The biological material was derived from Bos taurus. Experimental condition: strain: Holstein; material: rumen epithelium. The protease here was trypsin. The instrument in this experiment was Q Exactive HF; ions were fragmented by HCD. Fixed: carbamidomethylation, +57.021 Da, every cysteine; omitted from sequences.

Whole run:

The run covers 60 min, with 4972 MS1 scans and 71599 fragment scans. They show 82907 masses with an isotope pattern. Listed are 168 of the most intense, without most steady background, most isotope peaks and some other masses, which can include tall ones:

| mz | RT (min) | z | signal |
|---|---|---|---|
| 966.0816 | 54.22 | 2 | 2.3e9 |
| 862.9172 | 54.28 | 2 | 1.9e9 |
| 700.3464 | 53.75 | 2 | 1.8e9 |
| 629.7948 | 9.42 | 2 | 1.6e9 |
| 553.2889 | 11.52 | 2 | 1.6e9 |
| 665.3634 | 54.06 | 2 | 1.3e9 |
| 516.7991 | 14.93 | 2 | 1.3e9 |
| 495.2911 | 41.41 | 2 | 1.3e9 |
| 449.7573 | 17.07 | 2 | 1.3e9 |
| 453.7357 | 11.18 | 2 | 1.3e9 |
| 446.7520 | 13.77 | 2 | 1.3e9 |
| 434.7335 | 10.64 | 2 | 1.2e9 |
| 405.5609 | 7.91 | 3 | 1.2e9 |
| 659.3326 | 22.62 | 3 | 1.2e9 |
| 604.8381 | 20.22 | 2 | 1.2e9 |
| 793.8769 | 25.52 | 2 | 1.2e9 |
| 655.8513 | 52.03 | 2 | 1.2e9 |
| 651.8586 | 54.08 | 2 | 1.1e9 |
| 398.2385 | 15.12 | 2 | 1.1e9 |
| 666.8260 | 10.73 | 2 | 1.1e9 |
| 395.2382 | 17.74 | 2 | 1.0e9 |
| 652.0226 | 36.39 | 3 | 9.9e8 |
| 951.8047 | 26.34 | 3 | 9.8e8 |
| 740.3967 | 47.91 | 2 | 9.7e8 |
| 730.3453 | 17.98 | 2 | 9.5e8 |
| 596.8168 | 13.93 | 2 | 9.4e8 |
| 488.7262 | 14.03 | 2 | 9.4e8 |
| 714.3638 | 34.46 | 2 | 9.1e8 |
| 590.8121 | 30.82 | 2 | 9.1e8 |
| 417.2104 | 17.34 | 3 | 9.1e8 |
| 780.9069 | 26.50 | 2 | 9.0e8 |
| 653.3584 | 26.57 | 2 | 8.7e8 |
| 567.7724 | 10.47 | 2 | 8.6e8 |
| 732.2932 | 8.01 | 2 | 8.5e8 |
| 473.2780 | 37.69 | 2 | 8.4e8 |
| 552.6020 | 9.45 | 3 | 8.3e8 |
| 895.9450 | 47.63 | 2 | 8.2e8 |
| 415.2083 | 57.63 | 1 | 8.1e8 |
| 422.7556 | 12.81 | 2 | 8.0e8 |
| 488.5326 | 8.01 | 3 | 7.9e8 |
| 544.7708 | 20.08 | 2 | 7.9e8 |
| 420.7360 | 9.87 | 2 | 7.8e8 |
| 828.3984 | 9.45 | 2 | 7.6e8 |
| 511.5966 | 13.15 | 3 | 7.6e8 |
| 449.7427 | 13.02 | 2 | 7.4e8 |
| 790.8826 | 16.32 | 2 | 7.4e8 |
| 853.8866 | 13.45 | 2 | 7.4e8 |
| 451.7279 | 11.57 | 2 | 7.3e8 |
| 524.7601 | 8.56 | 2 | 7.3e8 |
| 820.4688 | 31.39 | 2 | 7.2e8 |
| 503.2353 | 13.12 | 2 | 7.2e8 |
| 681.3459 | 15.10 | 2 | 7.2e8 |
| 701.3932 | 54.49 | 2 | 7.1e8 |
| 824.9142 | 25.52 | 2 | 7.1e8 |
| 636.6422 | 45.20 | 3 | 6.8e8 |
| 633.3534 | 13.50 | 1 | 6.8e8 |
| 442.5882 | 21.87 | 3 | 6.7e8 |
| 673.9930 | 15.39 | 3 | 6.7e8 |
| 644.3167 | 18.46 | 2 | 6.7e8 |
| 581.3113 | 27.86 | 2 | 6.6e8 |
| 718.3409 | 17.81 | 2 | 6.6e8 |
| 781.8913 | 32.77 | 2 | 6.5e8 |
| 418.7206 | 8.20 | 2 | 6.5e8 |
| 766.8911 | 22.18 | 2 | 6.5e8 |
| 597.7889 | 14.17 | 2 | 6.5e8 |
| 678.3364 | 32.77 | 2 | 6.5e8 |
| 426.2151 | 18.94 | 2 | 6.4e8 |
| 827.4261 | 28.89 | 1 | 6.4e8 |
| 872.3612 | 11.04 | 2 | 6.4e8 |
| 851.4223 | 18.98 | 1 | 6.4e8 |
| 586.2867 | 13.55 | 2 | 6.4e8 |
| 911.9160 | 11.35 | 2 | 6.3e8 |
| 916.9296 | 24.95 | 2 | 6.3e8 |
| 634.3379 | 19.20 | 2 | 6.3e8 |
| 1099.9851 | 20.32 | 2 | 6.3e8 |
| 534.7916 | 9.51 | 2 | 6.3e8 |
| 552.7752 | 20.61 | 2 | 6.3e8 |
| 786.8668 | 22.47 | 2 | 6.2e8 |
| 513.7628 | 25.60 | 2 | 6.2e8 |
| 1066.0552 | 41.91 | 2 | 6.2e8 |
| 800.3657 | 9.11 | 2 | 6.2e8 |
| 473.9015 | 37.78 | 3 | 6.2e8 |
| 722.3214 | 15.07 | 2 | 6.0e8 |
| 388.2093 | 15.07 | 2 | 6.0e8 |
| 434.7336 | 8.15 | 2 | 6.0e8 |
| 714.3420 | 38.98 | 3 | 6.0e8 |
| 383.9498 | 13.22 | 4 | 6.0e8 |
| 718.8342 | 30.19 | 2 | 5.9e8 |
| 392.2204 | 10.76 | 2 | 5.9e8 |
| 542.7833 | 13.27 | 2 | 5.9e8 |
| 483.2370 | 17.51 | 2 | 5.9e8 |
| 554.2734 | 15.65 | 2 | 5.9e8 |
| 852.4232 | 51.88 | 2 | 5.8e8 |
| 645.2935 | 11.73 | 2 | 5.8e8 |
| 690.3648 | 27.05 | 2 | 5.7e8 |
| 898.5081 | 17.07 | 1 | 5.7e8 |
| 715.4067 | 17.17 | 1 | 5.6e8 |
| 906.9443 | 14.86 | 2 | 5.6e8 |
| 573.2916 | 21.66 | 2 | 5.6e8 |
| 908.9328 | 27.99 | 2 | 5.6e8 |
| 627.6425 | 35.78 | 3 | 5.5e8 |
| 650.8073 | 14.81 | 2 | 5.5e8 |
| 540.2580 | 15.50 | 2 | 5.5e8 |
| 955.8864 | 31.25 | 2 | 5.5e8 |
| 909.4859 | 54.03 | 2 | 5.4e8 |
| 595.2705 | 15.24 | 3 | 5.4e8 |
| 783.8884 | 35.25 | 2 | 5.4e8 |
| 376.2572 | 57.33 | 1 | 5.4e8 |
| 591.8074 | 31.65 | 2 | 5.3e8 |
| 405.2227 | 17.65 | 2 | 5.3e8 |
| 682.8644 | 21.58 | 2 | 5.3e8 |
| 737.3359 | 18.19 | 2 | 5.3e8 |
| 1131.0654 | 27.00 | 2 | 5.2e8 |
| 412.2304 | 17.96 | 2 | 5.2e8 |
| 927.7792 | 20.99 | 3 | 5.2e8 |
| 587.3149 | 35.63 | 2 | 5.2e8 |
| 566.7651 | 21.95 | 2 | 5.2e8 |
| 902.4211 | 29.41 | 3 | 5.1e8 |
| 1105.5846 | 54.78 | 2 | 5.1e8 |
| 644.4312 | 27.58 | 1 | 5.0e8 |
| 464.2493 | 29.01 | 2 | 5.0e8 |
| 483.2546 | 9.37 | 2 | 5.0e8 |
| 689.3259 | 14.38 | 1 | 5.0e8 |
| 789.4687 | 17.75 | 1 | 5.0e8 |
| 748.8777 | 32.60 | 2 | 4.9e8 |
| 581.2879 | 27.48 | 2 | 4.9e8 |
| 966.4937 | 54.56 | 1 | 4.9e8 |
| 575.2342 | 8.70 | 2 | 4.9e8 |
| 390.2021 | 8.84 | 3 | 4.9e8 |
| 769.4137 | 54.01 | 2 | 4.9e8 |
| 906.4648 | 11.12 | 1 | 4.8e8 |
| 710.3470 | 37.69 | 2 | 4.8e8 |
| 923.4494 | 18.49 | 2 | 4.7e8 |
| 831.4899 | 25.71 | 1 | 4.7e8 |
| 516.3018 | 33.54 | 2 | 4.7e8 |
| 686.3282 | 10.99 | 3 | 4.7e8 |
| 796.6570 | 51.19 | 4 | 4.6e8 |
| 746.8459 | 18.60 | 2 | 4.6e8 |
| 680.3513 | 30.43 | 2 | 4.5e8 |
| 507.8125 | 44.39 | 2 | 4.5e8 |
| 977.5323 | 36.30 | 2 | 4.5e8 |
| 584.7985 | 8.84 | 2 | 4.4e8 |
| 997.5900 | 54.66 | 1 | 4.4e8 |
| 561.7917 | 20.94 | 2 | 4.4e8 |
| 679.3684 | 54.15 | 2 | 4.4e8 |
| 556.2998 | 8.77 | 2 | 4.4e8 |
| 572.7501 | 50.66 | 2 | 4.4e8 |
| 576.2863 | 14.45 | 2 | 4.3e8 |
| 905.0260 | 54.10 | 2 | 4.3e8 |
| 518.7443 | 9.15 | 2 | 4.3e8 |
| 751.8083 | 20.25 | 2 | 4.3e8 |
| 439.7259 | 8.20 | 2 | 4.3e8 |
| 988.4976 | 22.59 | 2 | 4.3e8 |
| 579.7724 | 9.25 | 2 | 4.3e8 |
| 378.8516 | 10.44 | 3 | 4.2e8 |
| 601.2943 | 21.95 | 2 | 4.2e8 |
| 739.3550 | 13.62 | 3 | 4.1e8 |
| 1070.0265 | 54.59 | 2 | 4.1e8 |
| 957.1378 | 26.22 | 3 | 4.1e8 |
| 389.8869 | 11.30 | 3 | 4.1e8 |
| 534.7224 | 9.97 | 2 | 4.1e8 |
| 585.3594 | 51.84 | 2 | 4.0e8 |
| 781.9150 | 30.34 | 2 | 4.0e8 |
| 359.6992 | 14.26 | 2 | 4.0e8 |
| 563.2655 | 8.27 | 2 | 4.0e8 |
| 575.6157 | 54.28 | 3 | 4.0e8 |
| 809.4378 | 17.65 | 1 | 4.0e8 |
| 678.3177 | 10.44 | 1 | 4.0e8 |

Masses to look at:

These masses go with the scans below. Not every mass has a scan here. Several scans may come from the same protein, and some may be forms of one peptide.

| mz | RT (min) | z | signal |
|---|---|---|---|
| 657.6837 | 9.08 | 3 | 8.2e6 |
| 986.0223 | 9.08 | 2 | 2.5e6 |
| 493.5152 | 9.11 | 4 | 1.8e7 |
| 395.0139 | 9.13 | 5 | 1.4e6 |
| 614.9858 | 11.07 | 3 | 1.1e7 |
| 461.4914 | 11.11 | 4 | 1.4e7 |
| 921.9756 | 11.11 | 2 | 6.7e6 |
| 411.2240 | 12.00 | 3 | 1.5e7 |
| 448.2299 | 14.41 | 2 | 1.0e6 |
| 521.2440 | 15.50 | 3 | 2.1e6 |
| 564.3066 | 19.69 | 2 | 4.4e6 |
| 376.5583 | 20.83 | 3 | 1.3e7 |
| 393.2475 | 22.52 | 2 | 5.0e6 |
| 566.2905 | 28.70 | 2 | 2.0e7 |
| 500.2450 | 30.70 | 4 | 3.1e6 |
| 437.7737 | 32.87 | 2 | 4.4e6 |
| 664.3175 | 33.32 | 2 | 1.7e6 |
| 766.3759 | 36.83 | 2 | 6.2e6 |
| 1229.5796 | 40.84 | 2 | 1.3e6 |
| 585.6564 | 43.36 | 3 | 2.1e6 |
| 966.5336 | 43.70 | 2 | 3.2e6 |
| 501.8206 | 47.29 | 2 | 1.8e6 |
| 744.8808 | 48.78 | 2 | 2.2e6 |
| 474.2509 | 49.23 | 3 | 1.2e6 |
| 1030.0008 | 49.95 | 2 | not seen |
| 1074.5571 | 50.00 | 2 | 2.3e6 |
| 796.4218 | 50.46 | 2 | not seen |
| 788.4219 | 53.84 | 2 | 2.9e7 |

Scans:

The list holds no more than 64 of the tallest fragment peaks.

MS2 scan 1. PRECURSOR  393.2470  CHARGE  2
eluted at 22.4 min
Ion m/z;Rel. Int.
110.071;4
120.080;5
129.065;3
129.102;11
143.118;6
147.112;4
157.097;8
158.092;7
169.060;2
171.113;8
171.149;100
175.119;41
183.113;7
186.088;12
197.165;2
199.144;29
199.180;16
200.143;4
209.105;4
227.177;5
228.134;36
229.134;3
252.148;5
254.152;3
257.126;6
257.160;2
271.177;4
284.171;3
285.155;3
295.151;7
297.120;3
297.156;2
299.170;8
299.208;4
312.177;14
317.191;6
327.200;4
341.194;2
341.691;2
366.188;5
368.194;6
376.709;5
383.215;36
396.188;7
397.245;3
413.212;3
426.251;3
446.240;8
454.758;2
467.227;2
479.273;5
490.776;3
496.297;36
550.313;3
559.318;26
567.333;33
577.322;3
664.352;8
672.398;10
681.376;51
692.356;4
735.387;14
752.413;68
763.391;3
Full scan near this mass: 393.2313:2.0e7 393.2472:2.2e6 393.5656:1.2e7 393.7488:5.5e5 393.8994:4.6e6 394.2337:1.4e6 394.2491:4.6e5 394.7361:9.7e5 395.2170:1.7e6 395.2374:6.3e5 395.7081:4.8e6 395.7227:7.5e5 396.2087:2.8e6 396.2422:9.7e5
Peptide: ILLEAAR (70%); else something else (30%)
Labelled peaks: 175.119 is y1; 559.318 is y5; 199.180 is a2; 672.398 is y6; 446.240 is y4; 158.092 is y1-17; 317.191 is y3; 227.177 is b2; 229.134 is y2-17
Further peaks fit a co-eluting peptide: VVAGVANALAHR/3 at m/z 393.23, with 199.144 is b2; 312.177 is y2; 327.200 is b4; 383.215 is y3; 496.297 is y4; 567.333 is y5; 681.376 is y6; 752.413 is y7

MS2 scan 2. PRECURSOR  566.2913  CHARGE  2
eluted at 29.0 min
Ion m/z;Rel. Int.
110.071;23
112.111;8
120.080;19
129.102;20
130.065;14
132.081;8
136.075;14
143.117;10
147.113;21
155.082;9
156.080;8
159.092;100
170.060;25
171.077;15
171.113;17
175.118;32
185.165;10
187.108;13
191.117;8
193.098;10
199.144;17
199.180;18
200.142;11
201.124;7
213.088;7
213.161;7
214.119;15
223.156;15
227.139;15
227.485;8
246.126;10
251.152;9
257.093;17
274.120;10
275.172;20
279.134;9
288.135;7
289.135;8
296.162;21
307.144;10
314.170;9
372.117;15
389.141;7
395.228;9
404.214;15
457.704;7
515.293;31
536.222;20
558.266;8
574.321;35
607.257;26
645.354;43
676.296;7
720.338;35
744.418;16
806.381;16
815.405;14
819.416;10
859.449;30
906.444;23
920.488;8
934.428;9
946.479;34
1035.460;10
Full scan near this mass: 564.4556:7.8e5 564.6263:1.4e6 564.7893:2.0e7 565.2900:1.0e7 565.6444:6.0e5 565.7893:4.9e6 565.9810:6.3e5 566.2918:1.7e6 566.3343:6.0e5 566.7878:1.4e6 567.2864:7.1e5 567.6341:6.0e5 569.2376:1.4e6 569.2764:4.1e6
Peptide: KGTPCAEQIK (55%); else something else (45%)
Labelled peaks: 946.479 is y8; 147.113 is y1; 129.102 is y1-18
Further peaks fit a co-eluting peptide: WSDVAGLEGAK/2 at m/z 566.79, with 274.120 is b2; 275.172 is y3; 404.214 is y4; 574.321 is y6; 645.354 is y7; 859.449 is y9

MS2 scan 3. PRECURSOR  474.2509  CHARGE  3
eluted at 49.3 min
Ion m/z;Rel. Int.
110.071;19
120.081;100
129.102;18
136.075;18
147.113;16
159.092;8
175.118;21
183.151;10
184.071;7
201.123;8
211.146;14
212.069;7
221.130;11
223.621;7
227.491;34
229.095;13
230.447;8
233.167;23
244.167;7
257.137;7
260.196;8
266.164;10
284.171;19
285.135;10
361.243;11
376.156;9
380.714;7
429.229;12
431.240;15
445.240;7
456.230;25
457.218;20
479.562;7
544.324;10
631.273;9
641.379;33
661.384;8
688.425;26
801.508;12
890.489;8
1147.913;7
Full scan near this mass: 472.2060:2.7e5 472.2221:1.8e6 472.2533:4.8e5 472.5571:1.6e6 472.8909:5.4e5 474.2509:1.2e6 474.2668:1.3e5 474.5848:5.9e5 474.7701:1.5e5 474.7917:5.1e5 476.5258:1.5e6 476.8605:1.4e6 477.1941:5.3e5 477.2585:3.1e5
Peptide: NNFGVTFPIFHK (99%)
Labelled peaks: 120.081 is imm(F); 641.379 is y5; 284.171 is y2; 110.071 is imm(H); 129.102 is y1-18; 147.113 is y1; 431.240 is y3; 229.095 is b2; 544.324 is y4; 266.164 is y2-18; 376.156 is b3; 212.069 is b2-17

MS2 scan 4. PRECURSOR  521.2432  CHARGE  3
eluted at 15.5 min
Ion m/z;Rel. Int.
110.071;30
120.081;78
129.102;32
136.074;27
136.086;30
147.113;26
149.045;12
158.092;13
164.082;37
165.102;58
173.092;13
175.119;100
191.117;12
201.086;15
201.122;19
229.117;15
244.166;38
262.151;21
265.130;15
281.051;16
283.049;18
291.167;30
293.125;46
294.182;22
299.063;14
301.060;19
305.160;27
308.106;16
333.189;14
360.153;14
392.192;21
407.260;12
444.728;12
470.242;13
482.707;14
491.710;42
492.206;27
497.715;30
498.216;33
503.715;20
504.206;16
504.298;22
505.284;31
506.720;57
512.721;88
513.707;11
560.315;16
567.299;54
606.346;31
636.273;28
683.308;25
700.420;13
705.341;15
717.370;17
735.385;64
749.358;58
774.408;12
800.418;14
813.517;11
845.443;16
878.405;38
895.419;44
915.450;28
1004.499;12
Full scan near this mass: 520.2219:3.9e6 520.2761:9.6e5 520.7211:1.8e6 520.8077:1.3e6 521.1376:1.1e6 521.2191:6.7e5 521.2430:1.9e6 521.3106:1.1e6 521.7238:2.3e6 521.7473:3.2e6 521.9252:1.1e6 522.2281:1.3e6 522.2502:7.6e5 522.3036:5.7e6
Peptide: no peptide assigned

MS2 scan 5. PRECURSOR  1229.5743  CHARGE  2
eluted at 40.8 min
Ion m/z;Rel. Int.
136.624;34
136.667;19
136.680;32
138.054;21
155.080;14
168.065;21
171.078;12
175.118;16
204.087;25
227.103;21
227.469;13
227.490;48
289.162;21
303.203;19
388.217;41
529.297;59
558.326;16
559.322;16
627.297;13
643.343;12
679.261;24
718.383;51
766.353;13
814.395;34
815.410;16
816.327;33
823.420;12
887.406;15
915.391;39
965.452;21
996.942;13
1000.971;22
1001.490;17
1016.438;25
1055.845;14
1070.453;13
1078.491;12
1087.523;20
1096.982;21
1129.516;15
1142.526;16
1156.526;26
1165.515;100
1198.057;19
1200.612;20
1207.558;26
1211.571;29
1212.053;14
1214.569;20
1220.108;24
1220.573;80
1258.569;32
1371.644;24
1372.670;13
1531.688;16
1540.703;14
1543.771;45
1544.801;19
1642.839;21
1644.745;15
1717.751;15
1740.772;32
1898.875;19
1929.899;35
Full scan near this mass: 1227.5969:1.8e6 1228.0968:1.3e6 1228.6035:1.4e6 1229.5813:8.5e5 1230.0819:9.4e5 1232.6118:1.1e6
Peptide: PYESSDHVTLELCIGNNPEVGK (98%)
Labelled peaks: 1220.573 is precursor-18^2; 529.297 is y5; 1543.771 is y14; 915.391 is b8; 1929.899 is b17; 814.395 is y8; 816.327 is b7; 1258.569 is b11; 1156.526 is b21^2; 1016.438 is b9; 679.261 is b6; 1371.644 is b12; 1642.839 is y15; 227.103 is internal PE; 965.452 is b17^2; 1087.523 is y10; 1200.612 is y11; 303.203 is y3; 1531.688 is b13; 1129.516 is b10; 1644.745 is b14; 766.353 is b13^2; 643.343 is y6; 1078.491 is b19^2

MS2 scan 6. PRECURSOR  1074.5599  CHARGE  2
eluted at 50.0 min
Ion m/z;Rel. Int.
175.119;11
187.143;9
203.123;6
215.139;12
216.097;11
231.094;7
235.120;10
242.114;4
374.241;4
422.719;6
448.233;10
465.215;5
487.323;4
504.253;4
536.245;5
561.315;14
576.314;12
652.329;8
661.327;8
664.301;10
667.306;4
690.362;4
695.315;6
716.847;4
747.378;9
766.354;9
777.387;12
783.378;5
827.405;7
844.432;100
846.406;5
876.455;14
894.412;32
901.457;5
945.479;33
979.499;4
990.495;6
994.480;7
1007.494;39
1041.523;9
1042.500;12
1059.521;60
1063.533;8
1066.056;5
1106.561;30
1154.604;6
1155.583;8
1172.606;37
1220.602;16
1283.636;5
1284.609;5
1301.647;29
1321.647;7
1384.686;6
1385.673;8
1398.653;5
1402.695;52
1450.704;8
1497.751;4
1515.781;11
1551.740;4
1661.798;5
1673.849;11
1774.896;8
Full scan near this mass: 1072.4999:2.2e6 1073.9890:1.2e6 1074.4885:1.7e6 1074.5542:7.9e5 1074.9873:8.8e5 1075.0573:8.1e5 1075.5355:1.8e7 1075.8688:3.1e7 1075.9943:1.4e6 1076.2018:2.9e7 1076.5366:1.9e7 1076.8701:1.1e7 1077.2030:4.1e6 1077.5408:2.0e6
Peptide: RCFTIESLVAKDSPLPASR isolated at M+1 (15%); else TILSNQTVDIPENVDINLK + a sodium ion in place of a proton (+21.982 Da) (site open) (15%); else something else (70%)
Labelled peaks for the first candidate: 1402.695 is b12-18; 1007.494 is b8; 894.412 is b7; 1106.561 is b9; 175.119 is y1; 979.499 is a8

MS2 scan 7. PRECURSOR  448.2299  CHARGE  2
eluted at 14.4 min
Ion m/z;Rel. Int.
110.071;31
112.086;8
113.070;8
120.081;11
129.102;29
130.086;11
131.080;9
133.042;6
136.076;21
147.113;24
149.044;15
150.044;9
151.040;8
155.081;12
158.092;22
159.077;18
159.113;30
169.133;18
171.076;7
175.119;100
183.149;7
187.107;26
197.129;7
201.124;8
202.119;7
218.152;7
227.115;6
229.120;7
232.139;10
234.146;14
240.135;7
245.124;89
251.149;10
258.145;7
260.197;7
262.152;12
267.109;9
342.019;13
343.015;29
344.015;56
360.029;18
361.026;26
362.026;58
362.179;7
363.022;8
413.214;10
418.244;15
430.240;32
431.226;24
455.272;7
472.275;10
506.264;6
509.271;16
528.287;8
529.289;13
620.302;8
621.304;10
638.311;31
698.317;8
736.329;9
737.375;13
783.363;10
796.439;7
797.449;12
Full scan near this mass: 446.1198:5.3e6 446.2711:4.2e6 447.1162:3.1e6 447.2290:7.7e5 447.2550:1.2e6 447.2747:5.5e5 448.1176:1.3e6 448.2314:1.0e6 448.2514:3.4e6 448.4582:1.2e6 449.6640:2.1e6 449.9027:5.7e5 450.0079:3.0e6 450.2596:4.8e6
Peptide: ASVESGFAK (99%)
Labelled peaks: 638.311 is y6; 129.102 is y1-18; 147.113 is y1; 159.077 is b2; 509.271 is y5; 737.375 is y7; 130.086 is y1-17; 120.081 is imm(F); 131.080 is a2; 620.302 is y6-18; 201.124 is y2-17; 218.152 is y2; 240.135 is b3-18; 258.145 is b3

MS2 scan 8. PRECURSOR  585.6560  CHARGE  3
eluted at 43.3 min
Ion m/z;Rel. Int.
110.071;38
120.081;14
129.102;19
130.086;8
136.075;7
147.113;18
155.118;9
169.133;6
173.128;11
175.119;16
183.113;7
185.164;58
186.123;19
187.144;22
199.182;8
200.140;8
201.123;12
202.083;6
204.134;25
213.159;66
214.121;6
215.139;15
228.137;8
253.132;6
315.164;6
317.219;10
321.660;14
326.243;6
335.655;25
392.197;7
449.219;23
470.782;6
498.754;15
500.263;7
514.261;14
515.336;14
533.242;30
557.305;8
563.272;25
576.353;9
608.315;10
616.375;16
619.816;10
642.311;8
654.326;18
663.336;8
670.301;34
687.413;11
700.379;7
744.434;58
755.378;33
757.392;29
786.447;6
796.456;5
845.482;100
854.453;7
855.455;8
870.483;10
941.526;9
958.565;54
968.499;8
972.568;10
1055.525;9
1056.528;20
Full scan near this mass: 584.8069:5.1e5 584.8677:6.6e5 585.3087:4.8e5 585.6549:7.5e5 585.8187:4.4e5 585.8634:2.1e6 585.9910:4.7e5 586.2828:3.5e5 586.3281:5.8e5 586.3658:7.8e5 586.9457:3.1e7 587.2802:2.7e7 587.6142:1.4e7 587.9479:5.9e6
Peptide: RDFNHINVELSLLGK (99%)
Labelled peaks: 110.071 is imm(H); 670.301 is b5; 533.242 is b4; 335.655 is b5^2; 563.272 is b9^2; 204.134 is y2; 449.219 is b7^2; 186.123 is y2-18; 129.102 is y1-18; 654.326 is b11-18^2; 147.113 is y1; 498.754 is b8^2; 120.081 is imm(F); 972.568 is y9; 317.219 is y3; 619.816 is b10^2; 130.086 is y1-17; 642.311 is a5; 663.336 is b11^2; 392.197 is b6^2
Further peaks fit a co-eluting peptide: ISNVFTNAFR/2 at m/z 584.81, with 175.119 is y1; 201.123 is b2; 315.164 is b3; 608.315 is y5; 755.378 is y6; 854.453 is y7; 1055.525 is y9

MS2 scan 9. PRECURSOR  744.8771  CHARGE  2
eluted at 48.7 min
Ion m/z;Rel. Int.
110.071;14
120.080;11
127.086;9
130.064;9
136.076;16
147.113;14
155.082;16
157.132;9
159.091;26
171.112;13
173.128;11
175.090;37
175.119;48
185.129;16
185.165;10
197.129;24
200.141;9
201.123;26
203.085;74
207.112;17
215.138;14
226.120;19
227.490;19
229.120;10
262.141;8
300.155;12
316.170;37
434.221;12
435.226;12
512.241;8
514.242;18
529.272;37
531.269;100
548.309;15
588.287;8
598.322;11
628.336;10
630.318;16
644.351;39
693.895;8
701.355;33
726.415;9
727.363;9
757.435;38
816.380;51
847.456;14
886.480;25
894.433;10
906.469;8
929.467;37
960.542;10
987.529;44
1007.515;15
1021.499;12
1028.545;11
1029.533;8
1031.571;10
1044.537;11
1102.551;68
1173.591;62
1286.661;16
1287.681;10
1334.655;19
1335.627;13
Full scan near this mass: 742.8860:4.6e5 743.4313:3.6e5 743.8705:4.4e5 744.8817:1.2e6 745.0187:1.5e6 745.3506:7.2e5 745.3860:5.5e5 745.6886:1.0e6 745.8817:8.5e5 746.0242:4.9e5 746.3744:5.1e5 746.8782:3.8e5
Peptide: MALADTELLPCVR (99%)
Labelled peaks: 531.269 is y4; 203.085 is b2; 1102.551 is y9; 1173.591 is y10; 175.119 is y1; 987.529 is y8; 644.351 is y5; 757.435 is y6; 175.090 is a2; 316.170 is b3; 886.480 is y7; 514.242 is y4-17; 1286.661 is y11; 185.129 is internal AL; 435.226 is y7-17^2; 300.155 is internal LAD; 434.221 is y3; 157.132 is internal AL-28
Further peaks fit a co-eluting peptide: SDLGPSYNGWQVLDATPQER/3 at m/z 745.02, with 529.272 is y4; 630.318 is y5; 701.355 is y6; 816.380 is y7; 929.467 is y8

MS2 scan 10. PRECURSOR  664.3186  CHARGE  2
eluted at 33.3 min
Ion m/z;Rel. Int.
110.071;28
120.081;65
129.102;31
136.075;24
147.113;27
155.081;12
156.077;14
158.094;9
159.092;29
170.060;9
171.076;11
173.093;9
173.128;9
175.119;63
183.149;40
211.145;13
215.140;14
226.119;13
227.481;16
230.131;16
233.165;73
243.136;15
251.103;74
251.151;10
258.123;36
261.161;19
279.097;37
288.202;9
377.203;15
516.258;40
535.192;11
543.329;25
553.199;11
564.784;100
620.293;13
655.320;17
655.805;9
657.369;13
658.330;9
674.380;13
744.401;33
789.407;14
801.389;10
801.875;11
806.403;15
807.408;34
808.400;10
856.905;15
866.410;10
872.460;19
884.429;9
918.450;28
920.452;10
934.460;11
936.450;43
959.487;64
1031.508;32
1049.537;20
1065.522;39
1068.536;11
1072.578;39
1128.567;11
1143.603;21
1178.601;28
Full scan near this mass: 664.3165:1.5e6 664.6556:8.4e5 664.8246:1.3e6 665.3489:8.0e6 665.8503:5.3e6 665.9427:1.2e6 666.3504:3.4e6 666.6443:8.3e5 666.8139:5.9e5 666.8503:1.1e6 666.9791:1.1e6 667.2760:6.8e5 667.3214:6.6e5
Peptide: DYIESTLETEK (99%)
Labelled peaks: 251.103 is a2; 936.450 is y8; 279.097 is b2; 807.408 is y7; 129.102 is y1-18; 147.113 is y1; 136.075 is imm(Y); 1049.537 is y9; 377.203 is y3; 655.805 is precursor-17^2

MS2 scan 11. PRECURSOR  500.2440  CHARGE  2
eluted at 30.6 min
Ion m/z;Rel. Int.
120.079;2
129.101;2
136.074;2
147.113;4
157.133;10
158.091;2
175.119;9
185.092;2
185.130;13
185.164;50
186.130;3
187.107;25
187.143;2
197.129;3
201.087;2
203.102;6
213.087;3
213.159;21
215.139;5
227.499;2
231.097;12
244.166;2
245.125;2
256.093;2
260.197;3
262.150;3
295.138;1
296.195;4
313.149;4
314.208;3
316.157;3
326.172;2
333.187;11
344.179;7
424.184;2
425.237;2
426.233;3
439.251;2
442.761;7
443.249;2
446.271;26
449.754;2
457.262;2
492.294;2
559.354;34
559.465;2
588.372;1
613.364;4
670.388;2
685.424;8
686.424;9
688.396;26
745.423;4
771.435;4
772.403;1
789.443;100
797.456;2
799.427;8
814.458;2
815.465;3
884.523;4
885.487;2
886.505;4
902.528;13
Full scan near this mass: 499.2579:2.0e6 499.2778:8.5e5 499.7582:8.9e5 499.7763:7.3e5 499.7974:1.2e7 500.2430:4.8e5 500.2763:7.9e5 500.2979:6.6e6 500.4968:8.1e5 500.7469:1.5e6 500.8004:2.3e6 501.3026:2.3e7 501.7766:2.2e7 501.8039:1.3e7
Peptide: no peptide assigned

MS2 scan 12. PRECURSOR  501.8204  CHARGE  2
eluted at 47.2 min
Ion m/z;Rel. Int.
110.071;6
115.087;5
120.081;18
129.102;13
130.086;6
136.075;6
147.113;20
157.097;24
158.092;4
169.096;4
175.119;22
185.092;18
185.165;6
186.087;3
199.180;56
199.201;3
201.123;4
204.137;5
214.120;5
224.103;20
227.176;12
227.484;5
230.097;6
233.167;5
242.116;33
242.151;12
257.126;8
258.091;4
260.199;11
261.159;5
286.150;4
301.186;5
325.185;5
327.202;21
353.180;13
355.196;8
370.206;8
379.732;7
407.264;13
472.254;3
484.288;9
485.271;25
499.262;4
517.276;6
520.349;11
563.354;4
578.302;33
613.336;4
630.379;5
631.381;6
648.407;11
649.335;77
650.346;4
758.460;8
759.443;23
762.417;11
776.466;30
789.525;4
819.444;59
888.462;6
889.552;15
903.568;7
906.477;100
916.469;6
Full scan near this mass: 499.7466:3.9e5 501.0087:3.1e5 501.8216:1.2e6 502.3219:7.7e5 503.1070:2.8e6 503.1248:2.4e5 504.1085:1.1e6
Peptide: LLQQLFLK (99%)
Labelled peaks: 199.180 is a2; 776.466 is y6; 759.443 is y6-17; 147.113 is y1; 120.081 is imm(F); 889.552 is y7; 407.264 is y3; 129.102 is y1-18; 227.176 is b2; 260.199 is y2; 520.349 is y4; 648.407 is y5; 370.206 is internal LQQ; 517.276 is internal QQLF; 130.086 is y1-17; 631.381 is y5-17

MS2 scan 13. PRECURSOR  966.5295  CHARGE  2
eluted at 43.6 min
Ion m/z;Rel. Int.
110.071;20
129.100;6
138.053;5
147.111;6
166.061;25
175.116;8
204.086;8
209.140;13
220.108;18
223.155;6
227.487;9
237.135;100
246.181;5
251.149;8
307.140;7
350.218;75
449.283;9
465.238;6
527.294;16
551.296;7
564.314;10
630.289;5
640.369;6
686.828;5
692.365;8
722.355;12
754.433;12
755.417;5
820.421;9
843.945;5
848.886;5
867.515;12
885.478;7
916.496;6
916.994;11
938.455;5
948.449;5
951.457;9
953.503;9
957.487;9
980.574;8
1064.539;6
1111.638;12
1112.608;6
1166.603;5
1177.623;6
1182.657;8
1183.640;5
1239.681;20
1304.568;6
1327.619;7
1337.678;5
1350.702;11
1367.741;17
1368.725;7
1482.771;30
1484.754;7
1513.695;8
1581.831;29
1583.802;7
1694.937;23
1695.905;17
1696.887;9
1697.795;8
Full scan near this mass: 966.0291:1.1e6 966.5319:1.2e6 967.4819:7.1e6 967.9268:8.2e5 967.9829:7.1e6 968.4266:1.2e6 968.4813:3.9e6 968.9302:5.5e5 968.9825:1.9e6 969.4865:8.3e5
Peptide: VHLVDQGAMLLNISGHVK isolated at M+1 (99%)
Labelled peaks: 237.135 is b2; 350.218 is b3; 1482.771 is y14; 1581.831 is y15; 1694.937 is y16; 1239.681 is y12; 110.071 is imm(H); 1367.741 is y13; 527.294 is y5; 209.140 is a2; 1111.638 is y10; 867.515 is y8; 754.433 is y7; 916.994 is y17^2 M+1; 1350.702 is y13-17; 564.314 is b5; 449.283 is b4; 820.421 is b8; 951.457 is b9; 251.149 is internal HL; 692.365 is b6; 980.574 is y9; 1182.657 is y11; 129.100 is y1-18; 1177.623 is b11; 640.369 is y6; 1064.539 is b10; 916.496 is y17^2; 147.111 is y1; 223.155 is internal HL-28; 246.181 is y2

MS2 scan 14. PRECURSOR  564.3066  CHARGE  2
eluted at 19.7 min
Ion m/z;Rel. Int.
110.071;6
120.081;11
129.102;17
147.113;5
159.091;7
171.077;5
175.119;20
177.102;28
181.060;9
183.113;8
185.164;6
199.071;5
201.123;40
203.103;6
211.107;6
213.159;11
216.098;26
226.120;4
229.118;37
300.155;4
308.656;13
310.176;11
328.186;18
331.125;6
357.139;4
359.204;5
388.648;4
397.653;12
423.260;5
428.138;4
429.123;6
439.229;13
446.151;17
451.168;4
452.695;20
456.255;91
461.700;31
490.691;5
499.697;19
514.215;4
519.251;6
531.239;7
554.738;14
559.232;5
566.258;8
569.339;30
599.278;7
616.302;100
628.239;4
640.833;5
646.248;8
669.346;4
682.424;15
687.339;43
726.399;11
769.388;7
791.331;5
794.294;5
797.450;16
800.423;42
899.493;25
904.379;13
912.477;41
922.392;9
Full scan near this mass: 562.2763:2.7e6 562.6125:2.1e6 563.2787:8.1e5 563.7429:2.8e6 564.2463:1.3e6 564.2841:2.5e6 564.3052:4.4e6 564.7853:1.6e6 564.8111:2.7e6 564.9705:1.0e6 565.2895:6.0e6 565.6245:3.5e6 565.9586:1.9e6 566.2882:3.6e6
Peptide: EVVLAPGASER (99%)
Labelled peaks: 616.302 is y6; 687.339 is y7; 800.423 is y8; 201.123 is a2; 229.118 is b2; 899.493 is y9; 175.119 is y1; 328.186 is b3; 308.656 is y6^2; 310.176 is b3-18; 599.278 is y6-17; 211.107 is b2-18; 519.251 is y5; 423.260 is b4-18; 226.120 is internal APG
Further peaks fit a co-eluting peptide: SQDDIIPPSR/2 at m/z 564.29, with 216.098 is b2; 331.125 is b3; 359.204 is y3; 446.151 is b4; 456.255 is y4; 559.232 is b5; 569.339 is y5; 682.424 is y6; 797.450 is y7; 912.477 is y8

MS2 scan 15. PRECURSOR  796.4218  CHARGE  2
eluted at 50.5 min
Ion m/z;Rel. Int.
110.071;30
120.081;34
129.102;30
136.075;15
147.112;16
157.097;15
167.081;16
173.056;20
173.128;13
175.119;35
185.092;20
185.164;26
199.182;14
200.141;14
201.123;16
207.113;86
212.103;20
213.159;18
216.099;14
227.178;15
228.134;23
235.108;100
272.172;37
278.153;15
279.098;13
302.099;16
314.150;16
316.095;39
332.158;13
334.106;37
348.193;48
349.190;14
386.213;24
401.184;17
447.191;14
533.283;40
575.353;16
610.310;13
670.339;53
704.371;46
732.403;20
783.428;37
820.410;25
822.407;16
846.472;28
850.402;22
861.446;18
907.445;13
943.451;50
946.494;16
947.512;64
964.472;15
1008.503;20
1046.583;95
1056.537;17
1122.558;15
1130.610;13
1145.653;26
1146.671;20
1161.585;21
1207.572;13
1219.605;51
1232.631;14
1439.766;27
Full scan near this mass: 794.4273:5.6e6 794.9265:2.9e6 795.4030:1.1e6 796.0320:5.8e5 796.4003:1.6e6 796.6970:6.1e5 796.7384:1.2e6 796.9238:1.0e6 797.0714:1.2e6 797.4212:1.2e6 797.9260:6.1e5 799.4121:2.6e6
Peptide: EGM[+15.9949]LVVTGVDLLSSR (99%)
Labelled peaks: 1046.583 is y10; 947.512 is y9; 316.095 is b3-18; 334.106 is b3; 175.119 is y1; 846.472 is y8; 1145.653 is y11; 575.353 is y5; 447.191 is b4; 332.158 is y3-17
Further peaks fit a co-eluting peptide: VLFASQEIPTSPFR/2 at m/z 796.43, with 213.159 is b2; 704.371 is y6; 946.494 is y8; 1161.585 is y10; 1232.631 is y11

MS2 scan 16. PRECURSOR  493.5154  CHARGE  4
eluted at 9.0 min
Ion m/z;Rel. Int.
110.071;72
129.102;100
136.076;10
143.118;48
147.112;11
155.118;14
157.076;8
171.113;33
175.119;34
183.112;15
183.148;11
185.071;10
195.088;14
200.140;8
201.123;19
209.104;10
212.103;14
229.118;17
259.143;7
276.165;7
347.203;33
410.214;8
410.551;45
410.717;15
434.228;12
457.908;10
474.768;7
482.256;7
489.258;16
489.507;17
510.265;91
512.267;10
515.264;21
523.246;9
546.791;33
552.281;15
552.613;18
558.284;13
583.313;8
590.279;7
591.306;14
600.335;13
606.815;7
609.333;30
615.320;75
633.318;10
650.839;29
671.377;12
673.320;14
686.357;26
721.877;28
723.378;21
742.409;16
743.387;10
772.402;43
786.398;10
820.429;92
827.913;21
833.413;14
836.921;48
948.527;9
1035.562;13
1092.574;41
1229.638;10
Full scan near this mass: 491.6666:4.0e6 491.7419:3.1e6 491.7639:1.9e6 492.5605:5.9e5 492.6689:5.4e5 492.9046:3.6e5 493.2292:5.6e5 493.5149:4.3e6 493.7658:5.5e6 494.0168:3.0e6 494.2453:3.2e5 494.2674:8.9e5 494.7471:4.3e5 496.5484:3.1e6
Peptide: KAVETAAAHGSKPNVYATR (99%)
Labelled peaks: 820.429 is y7; 510.265 is y4; 615.320 is y11^2; 110.071 is imm(H); 143.118 is internal AV-28; 836.921 is y16^2; 410.551 is y11^3; 772.402 is y15^2; 1092.574 is y10; 175.119 is y1; 546.791 is y10^2; 347.203 is y3; 171.113 is internal AV; 609.333 is y5; 650.839 is y12^2; 721.877 is y14^2; 686.357 is y13^2; 723.378 is y6; 515.264 is y15^3; 827.913 is y16-18^2; 201.123 is internal VE-28; 229.118 is internal VE; 489.507 is precursor-17^4 M+1; 742.409 is b8; 489.258 is precursor-17^4; 410.717 is y7^2; 183.112 is b2-17; 591.306 is y17^3; 195.088 is internal HG; 212.103 is internal PN; 558.284 is y16^3; 600.335 is b6; 1035.562 is y9; 434.228 is y12^3; 671.377 is b7; 512.267 is b11^2; 1229.638 is y11; 209.104 is internal AH; 457.908 is y13^3; 136.076 is imm(Y); 948.527 is y8; 410.214 is internal HGSK; 200.140 is b2; 583.313 is b6-17; 276.165 is y2; 259.143 is y2-17; 474.768 is y8^2; 606.815 is y11-17^2

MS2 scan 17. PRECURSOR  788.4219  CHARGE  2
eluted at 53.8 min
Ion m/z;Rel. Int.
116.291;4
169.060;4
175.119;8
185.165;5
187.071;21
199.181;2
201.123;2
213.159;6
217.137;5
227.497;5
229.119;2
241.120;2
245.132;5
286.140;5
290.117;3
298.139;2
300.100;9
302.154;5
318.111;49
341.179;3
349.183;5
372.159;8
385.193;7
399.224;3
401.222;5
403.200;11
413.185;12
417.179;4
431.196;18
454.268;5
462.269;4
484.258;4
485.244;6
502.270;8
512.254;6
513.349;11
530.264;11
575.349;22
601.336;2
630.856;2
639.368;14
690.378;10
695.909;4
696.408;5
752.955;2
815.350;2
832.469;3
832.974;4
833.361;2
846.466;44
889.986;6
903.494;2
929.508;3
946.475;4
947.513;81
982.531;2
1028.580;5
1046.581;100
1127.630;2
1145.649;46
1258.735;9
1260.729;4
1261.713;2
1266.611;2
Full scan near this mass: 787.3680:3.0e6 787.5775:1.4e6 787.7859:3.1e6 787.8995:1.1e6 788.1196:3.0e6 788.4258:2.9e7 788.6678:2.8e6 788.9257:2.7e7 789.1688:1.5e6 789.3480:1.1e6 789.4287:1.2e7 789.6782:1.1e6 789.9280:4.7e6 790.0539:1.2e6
Against scan 15, this peptide measures about 16.00 Da lighter. Shared peaks include that scan's y1, y5, y8, y9, y10 and y11. Shifted by that mass: scan 15's b3 to 318.111, b4 to 431.196.
Peptide: EGMLVVTGVDLLSSR (99%)
Labelled peaks: 1046.581 is y10; 947.513 is y9; 318.111 is b3; 1145.649 is y11; 846.466 is y8; 575.349 is y5; 187.071 is b2; 431.196 is b4; 413.185 is b4-18; 530.264 is b5; 403.200 is a4; 690.378 is y6; 1258.735 is y12; 300.100 is b3-18; 175.119 is y1; 502.270 is a5; 213.159 is internal LV; 512.254 is b5-18; 245.132 is internal ML; 1028.580 is y10-18; 401.222 is internal GMLV; 185.165 is internal LV-28; 302.154 is internal GML; 349.183 is y3; 217.137 is internal ML-28; 169.060 is b2-18; 462.269 is y4; 929.508 is y9-18; 290.117 is a3; 201.123 is internal VT; 229.119 is internal DL; 1127.630 is y11-18

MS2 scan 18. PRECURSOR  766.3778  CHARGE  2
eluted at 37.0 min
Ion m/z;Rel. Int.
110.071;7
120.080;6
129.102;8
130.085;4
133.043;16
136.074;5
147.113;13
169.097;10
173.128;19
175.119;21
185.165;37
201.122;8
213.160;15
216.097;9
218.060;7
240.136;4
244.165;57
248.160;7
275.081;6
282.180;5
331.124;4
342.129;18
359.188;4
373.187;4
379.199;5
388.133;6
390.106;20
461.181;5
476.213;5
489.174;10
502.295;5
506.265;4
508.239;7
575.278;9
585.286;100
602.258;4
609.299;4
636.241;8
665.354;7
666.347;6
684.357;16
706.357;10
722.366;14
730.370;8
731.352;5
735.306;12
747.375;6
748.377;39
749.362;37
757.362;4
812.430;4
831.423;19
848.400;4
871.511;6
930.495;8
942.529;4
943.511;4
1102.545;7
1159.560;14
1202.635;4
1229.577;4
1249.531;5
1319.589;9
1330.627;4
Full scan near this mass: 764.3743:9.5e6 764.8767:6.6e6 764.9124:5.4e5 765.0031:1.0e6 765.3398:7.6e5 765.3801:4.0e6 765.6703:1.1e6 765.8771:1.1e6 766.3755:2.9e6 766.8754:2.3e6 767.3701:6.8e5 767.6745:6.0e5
Peptide: VLCGGDVFVPEDPK (99%)
Labelled peaks: 585.286 is y5; 244.165 is y2; 185.165 is a2; 390.106 is internal CGGD; 831.423 is y7; 342.129 is internal PED; 133.043 is imm(C(cam)); 684.357 is y6; 213.160 is b2; 1159.560 is y11; 147.113 is y1; 1319.589 is y12; 930.495 is y8; 129.102 is y1-18; 1102.545 is y10; 218.060 is internal CG; 275.081 is internal CGG; 666.347 is y6-18; 120.080 is imm(F); 757.362 is precursor-18^2; 602.258 is b6; 359.188 is y3; 130.085 is y1-17; 373.187 is b3; 848.400 is b8

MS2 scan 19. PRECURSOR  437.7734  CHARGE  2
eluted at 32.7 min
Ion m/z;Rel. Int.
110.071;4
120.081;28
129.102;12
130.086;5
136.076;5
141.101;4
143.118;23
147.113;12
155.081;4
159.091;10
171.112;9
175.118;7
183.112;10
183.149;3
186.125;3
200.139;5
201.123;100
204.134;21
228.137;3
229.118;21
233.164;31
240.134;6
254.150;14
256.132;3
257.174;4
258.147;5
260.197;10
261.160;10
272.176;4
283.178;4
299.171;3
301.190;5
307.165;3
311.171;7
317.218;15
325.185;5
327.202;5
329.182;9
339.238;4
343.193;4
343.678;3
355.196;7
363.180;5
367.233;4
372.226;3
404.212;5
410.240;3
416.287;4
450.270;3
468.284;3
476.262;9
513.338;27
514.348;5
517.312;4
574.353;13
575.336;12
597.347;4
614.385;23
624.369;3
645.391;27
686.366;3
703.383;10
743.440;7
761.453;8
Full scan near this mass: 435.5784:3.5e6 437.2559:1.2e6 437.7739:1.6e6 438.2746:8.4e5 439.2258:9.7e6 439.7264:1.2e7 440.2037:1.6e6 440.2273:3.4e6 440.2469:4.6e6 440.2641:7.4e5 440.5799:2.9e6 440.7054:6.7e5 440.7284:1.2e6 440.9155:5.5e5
Peptide: LFTPGVIK (99%)
Labelled peaks: 233.164 is a2; 120.081 is imm(F); 513.338 is y5; 614.385 is y6; 254.150 is internal PGV; 147.113 is y1; 129.102 is y1-18; 260.197 is y2; 261.160 is b2; 761.453 is y7; 355.196 is internal TPGV; 743.440 is y7-18; 130.086 is y1-17; 367.233 is internal PGVI; 416.287 is y4; 597.347 is b6-18; 257.174 is y5^2; 372.226 is y7-18^2
Further peaks fit a co-eluting peptide: GLQVLMGR/2 at m/z 437.25, with 171.112 is b2; 175.118 is y1; 299.171 is b3; 363.180 is y3; 476.262 is y4; 575.336 is y5

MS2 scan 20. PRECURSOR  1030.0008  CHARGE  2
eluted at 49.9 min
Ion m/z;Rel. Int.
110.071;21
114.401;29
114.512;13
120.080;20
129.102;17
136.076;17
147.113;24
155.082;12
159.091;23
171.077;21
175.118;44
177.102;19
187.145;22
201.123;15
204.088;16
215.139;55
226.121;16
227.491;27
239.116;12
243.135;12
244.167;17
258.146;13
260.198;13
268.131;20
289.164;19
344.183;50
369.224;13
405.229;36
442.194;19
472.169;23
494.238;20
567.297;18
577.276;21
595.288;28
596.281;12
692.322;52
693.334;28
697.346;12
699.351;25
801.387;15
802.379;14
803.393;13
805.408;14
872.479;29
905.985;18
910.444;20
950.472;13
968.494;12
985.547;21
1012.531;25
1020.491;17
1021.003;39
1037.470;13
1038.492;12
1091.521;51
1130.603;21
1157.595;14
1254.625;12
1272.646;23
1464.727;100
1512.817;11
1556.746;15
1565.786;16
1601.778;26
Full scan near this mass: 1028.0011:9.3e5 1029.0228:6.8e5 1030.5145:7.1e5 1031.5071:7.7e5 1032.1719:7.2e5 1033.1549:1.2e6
Peptide: GLGEHTPLYPMLFGGGQER (90%)
Labelled peaks: 1464.727 is y13; 1091.521 is y10; 175.118 is y1; 1021.003 is precursor-18^2; 595.288 is b6; 110.071 is imm(H); 577.276 is b6-18; 494.238 is b5; 120.080 is imm(F); 136.076 is imm(Y); 1565.786 is y14; 805.408 is b8; 950.472 is b9-18; 968.494 is b9

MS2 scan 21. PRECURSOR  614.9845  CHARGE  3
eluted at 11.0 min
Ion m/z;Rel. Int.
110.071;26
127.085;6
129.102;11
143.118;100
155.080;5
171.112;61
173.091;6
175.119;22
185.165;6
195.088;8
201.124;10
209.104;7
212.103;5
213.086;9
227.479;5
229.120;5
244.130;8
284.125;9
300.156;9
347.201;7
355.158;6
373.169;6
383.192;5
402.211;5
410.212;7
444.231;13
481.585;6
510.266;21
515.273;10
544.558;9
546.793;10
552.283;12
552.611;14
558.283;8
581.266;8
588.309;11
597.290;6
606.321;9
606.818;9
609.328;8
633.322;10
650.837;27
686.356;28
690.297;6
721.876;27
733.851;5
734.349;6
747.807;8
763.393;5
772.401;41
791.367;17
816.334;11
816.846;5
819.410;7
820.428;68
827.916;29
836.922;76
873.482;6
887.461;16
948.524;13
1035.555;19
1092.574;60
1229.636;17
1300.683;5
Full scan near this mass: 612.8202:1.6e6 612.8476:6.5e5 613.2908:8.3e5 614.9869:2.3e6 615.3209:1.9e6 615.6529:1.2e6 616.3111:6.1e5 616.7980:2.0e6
Compared with scan 16, this peptide measures about 128.10 Da lighter. Recurring here: scan 16's y11, y12^2, y13^2, y14^2, y15^2, y15^3, y16^2 and y16^3.
Peptide: AVETAAAHGSKPNVYATR (99%)
Labelled peaks: 143.118 is a2; 836.922 is y16^2; 820.428 is y7; 171.112 is b2; 1092.574 is y10; 772.401 is y15^2; 827.916 is y16-18^2; 686.356 is y13^2; 650.837 is y12^2; 721.876 is y14^2; 110.071 is imm(H); 175.119 is y1; 510.266 is y4; 1035.555 is y9; 1229.636 is y11; 948.524 is y8; 515.273 is y15^3; 546.793 is y10^2; 300.156 is b3; 606.818 is y11-18^2 M+1; 606.321 is y11-18^2; 558.283 is y16^3; 195.088 is internal HG; 609.328 is y5; 244.130 is internal TAA; 209.104 is internal AH; 347.201 is y3; 410.212 is internal HGSK; 173.091 is internal TA; 373.169 is internal ETAA; 1300.683 is y12; 155.080 is internal TA-18; 383.192 is b4-18; 212.103 is internal PN; 763.393 is y15-18^2

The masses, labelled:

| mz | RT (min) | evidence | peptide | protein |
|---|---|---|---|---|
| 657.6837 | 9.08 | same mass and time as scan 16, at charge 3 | KAVETAAAHGSKPNVYATR | TGM1 |
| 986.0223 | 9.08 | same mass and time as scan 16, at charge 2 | KAVETAAAHGSKPNVYATR | TGM1 |
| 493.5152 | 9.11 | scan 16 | KAVETAAAHGSKPNVYATR | TGM1 |
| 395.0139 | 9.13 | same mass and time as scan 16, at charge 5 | KAVETAAAHGSKPNVYATR | TGM1 |
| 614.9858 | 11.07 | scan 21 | AVETAAAHGSKPNVYATR | TGM1 |
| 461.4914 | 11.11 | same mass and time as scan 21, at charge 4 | AVETAAAHGSKPNVYATR | TGM1 |
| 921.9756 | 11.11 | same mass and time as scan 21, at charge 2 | AVETAAAHGSKPNVYATR | TGM1 |
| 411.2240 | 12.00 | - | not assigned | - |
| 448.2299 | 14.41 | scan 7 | ASVESGFAK | AIFM2 |
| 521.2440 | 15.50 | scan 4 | not assigned | - |
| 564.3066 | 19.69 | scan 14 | EVVLAPGASER | TGM1 |
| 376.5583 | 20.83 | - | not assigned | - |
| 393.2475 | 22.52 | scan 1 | ILLEAAR (uncertain) | ALDH9A1, if the peptide is right |
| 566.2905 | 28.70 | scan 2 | KGTPCAEQIK (uncertain) | BCCIP, if the peptide is right |
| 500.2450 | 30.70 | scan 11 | not assigned | - |
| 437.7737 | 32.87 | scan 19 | LFTPGVIK | ME2 |
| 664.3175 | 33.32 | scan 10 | DYIESTLETEK | TP53RK |
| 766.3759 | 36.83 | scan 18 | VLCGGDVFVPEDPK | ALDH9A1 |
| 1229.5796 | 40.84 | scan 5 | PYESSDHVTLELCIGNNPEVGK | TGM1 |
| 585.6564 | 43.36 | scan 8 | RDFNHINVELSLLGK | RPL9 |
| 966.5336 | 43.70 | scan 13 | VHLVDQGAMLLNISGHVK isolated at M+1 | TGM1 |
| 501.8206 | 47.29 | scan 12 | LLQQLFLK | BCCIP |
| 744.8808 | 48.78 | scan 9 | MALADTELLPCVR | AIFM2 |
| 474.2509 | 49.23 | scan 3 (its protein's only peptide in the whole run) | NNFGVTFPIFHK | GPX8 (rests on one peptide) |
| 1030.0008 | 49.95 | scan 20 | GLGEHTPLYPMLFGGGQER | SCLY |
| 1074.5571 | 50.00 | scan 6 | RCFTIESLVAKDSPLPASR isolated at M+1 (only a guess) | - |
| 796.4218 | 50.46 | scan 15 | EGM[+15.9949]LVVTGVDLLSSR | TGM1 |
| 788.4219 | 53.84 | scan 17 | EGMLVVTGVDLLSSR | TGM1 |

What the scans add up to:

- Scans 5, 13, 14, 15, 16, 17 and 21: 6 peptides of Protein-glutamine gamma-glutamyltransferase K (TGM1, F1MBB7). These scans cover residues 138-152, 187-208, 586-604, 666-676 and 688-705 of its 847 residues.
- Scans 7 and 9: 2 peptides of Ferroptosis suppressor protein 1 (AIFM2, A5PJM4). These scans cover residues 55-63 and 177-189 of its 373 residues.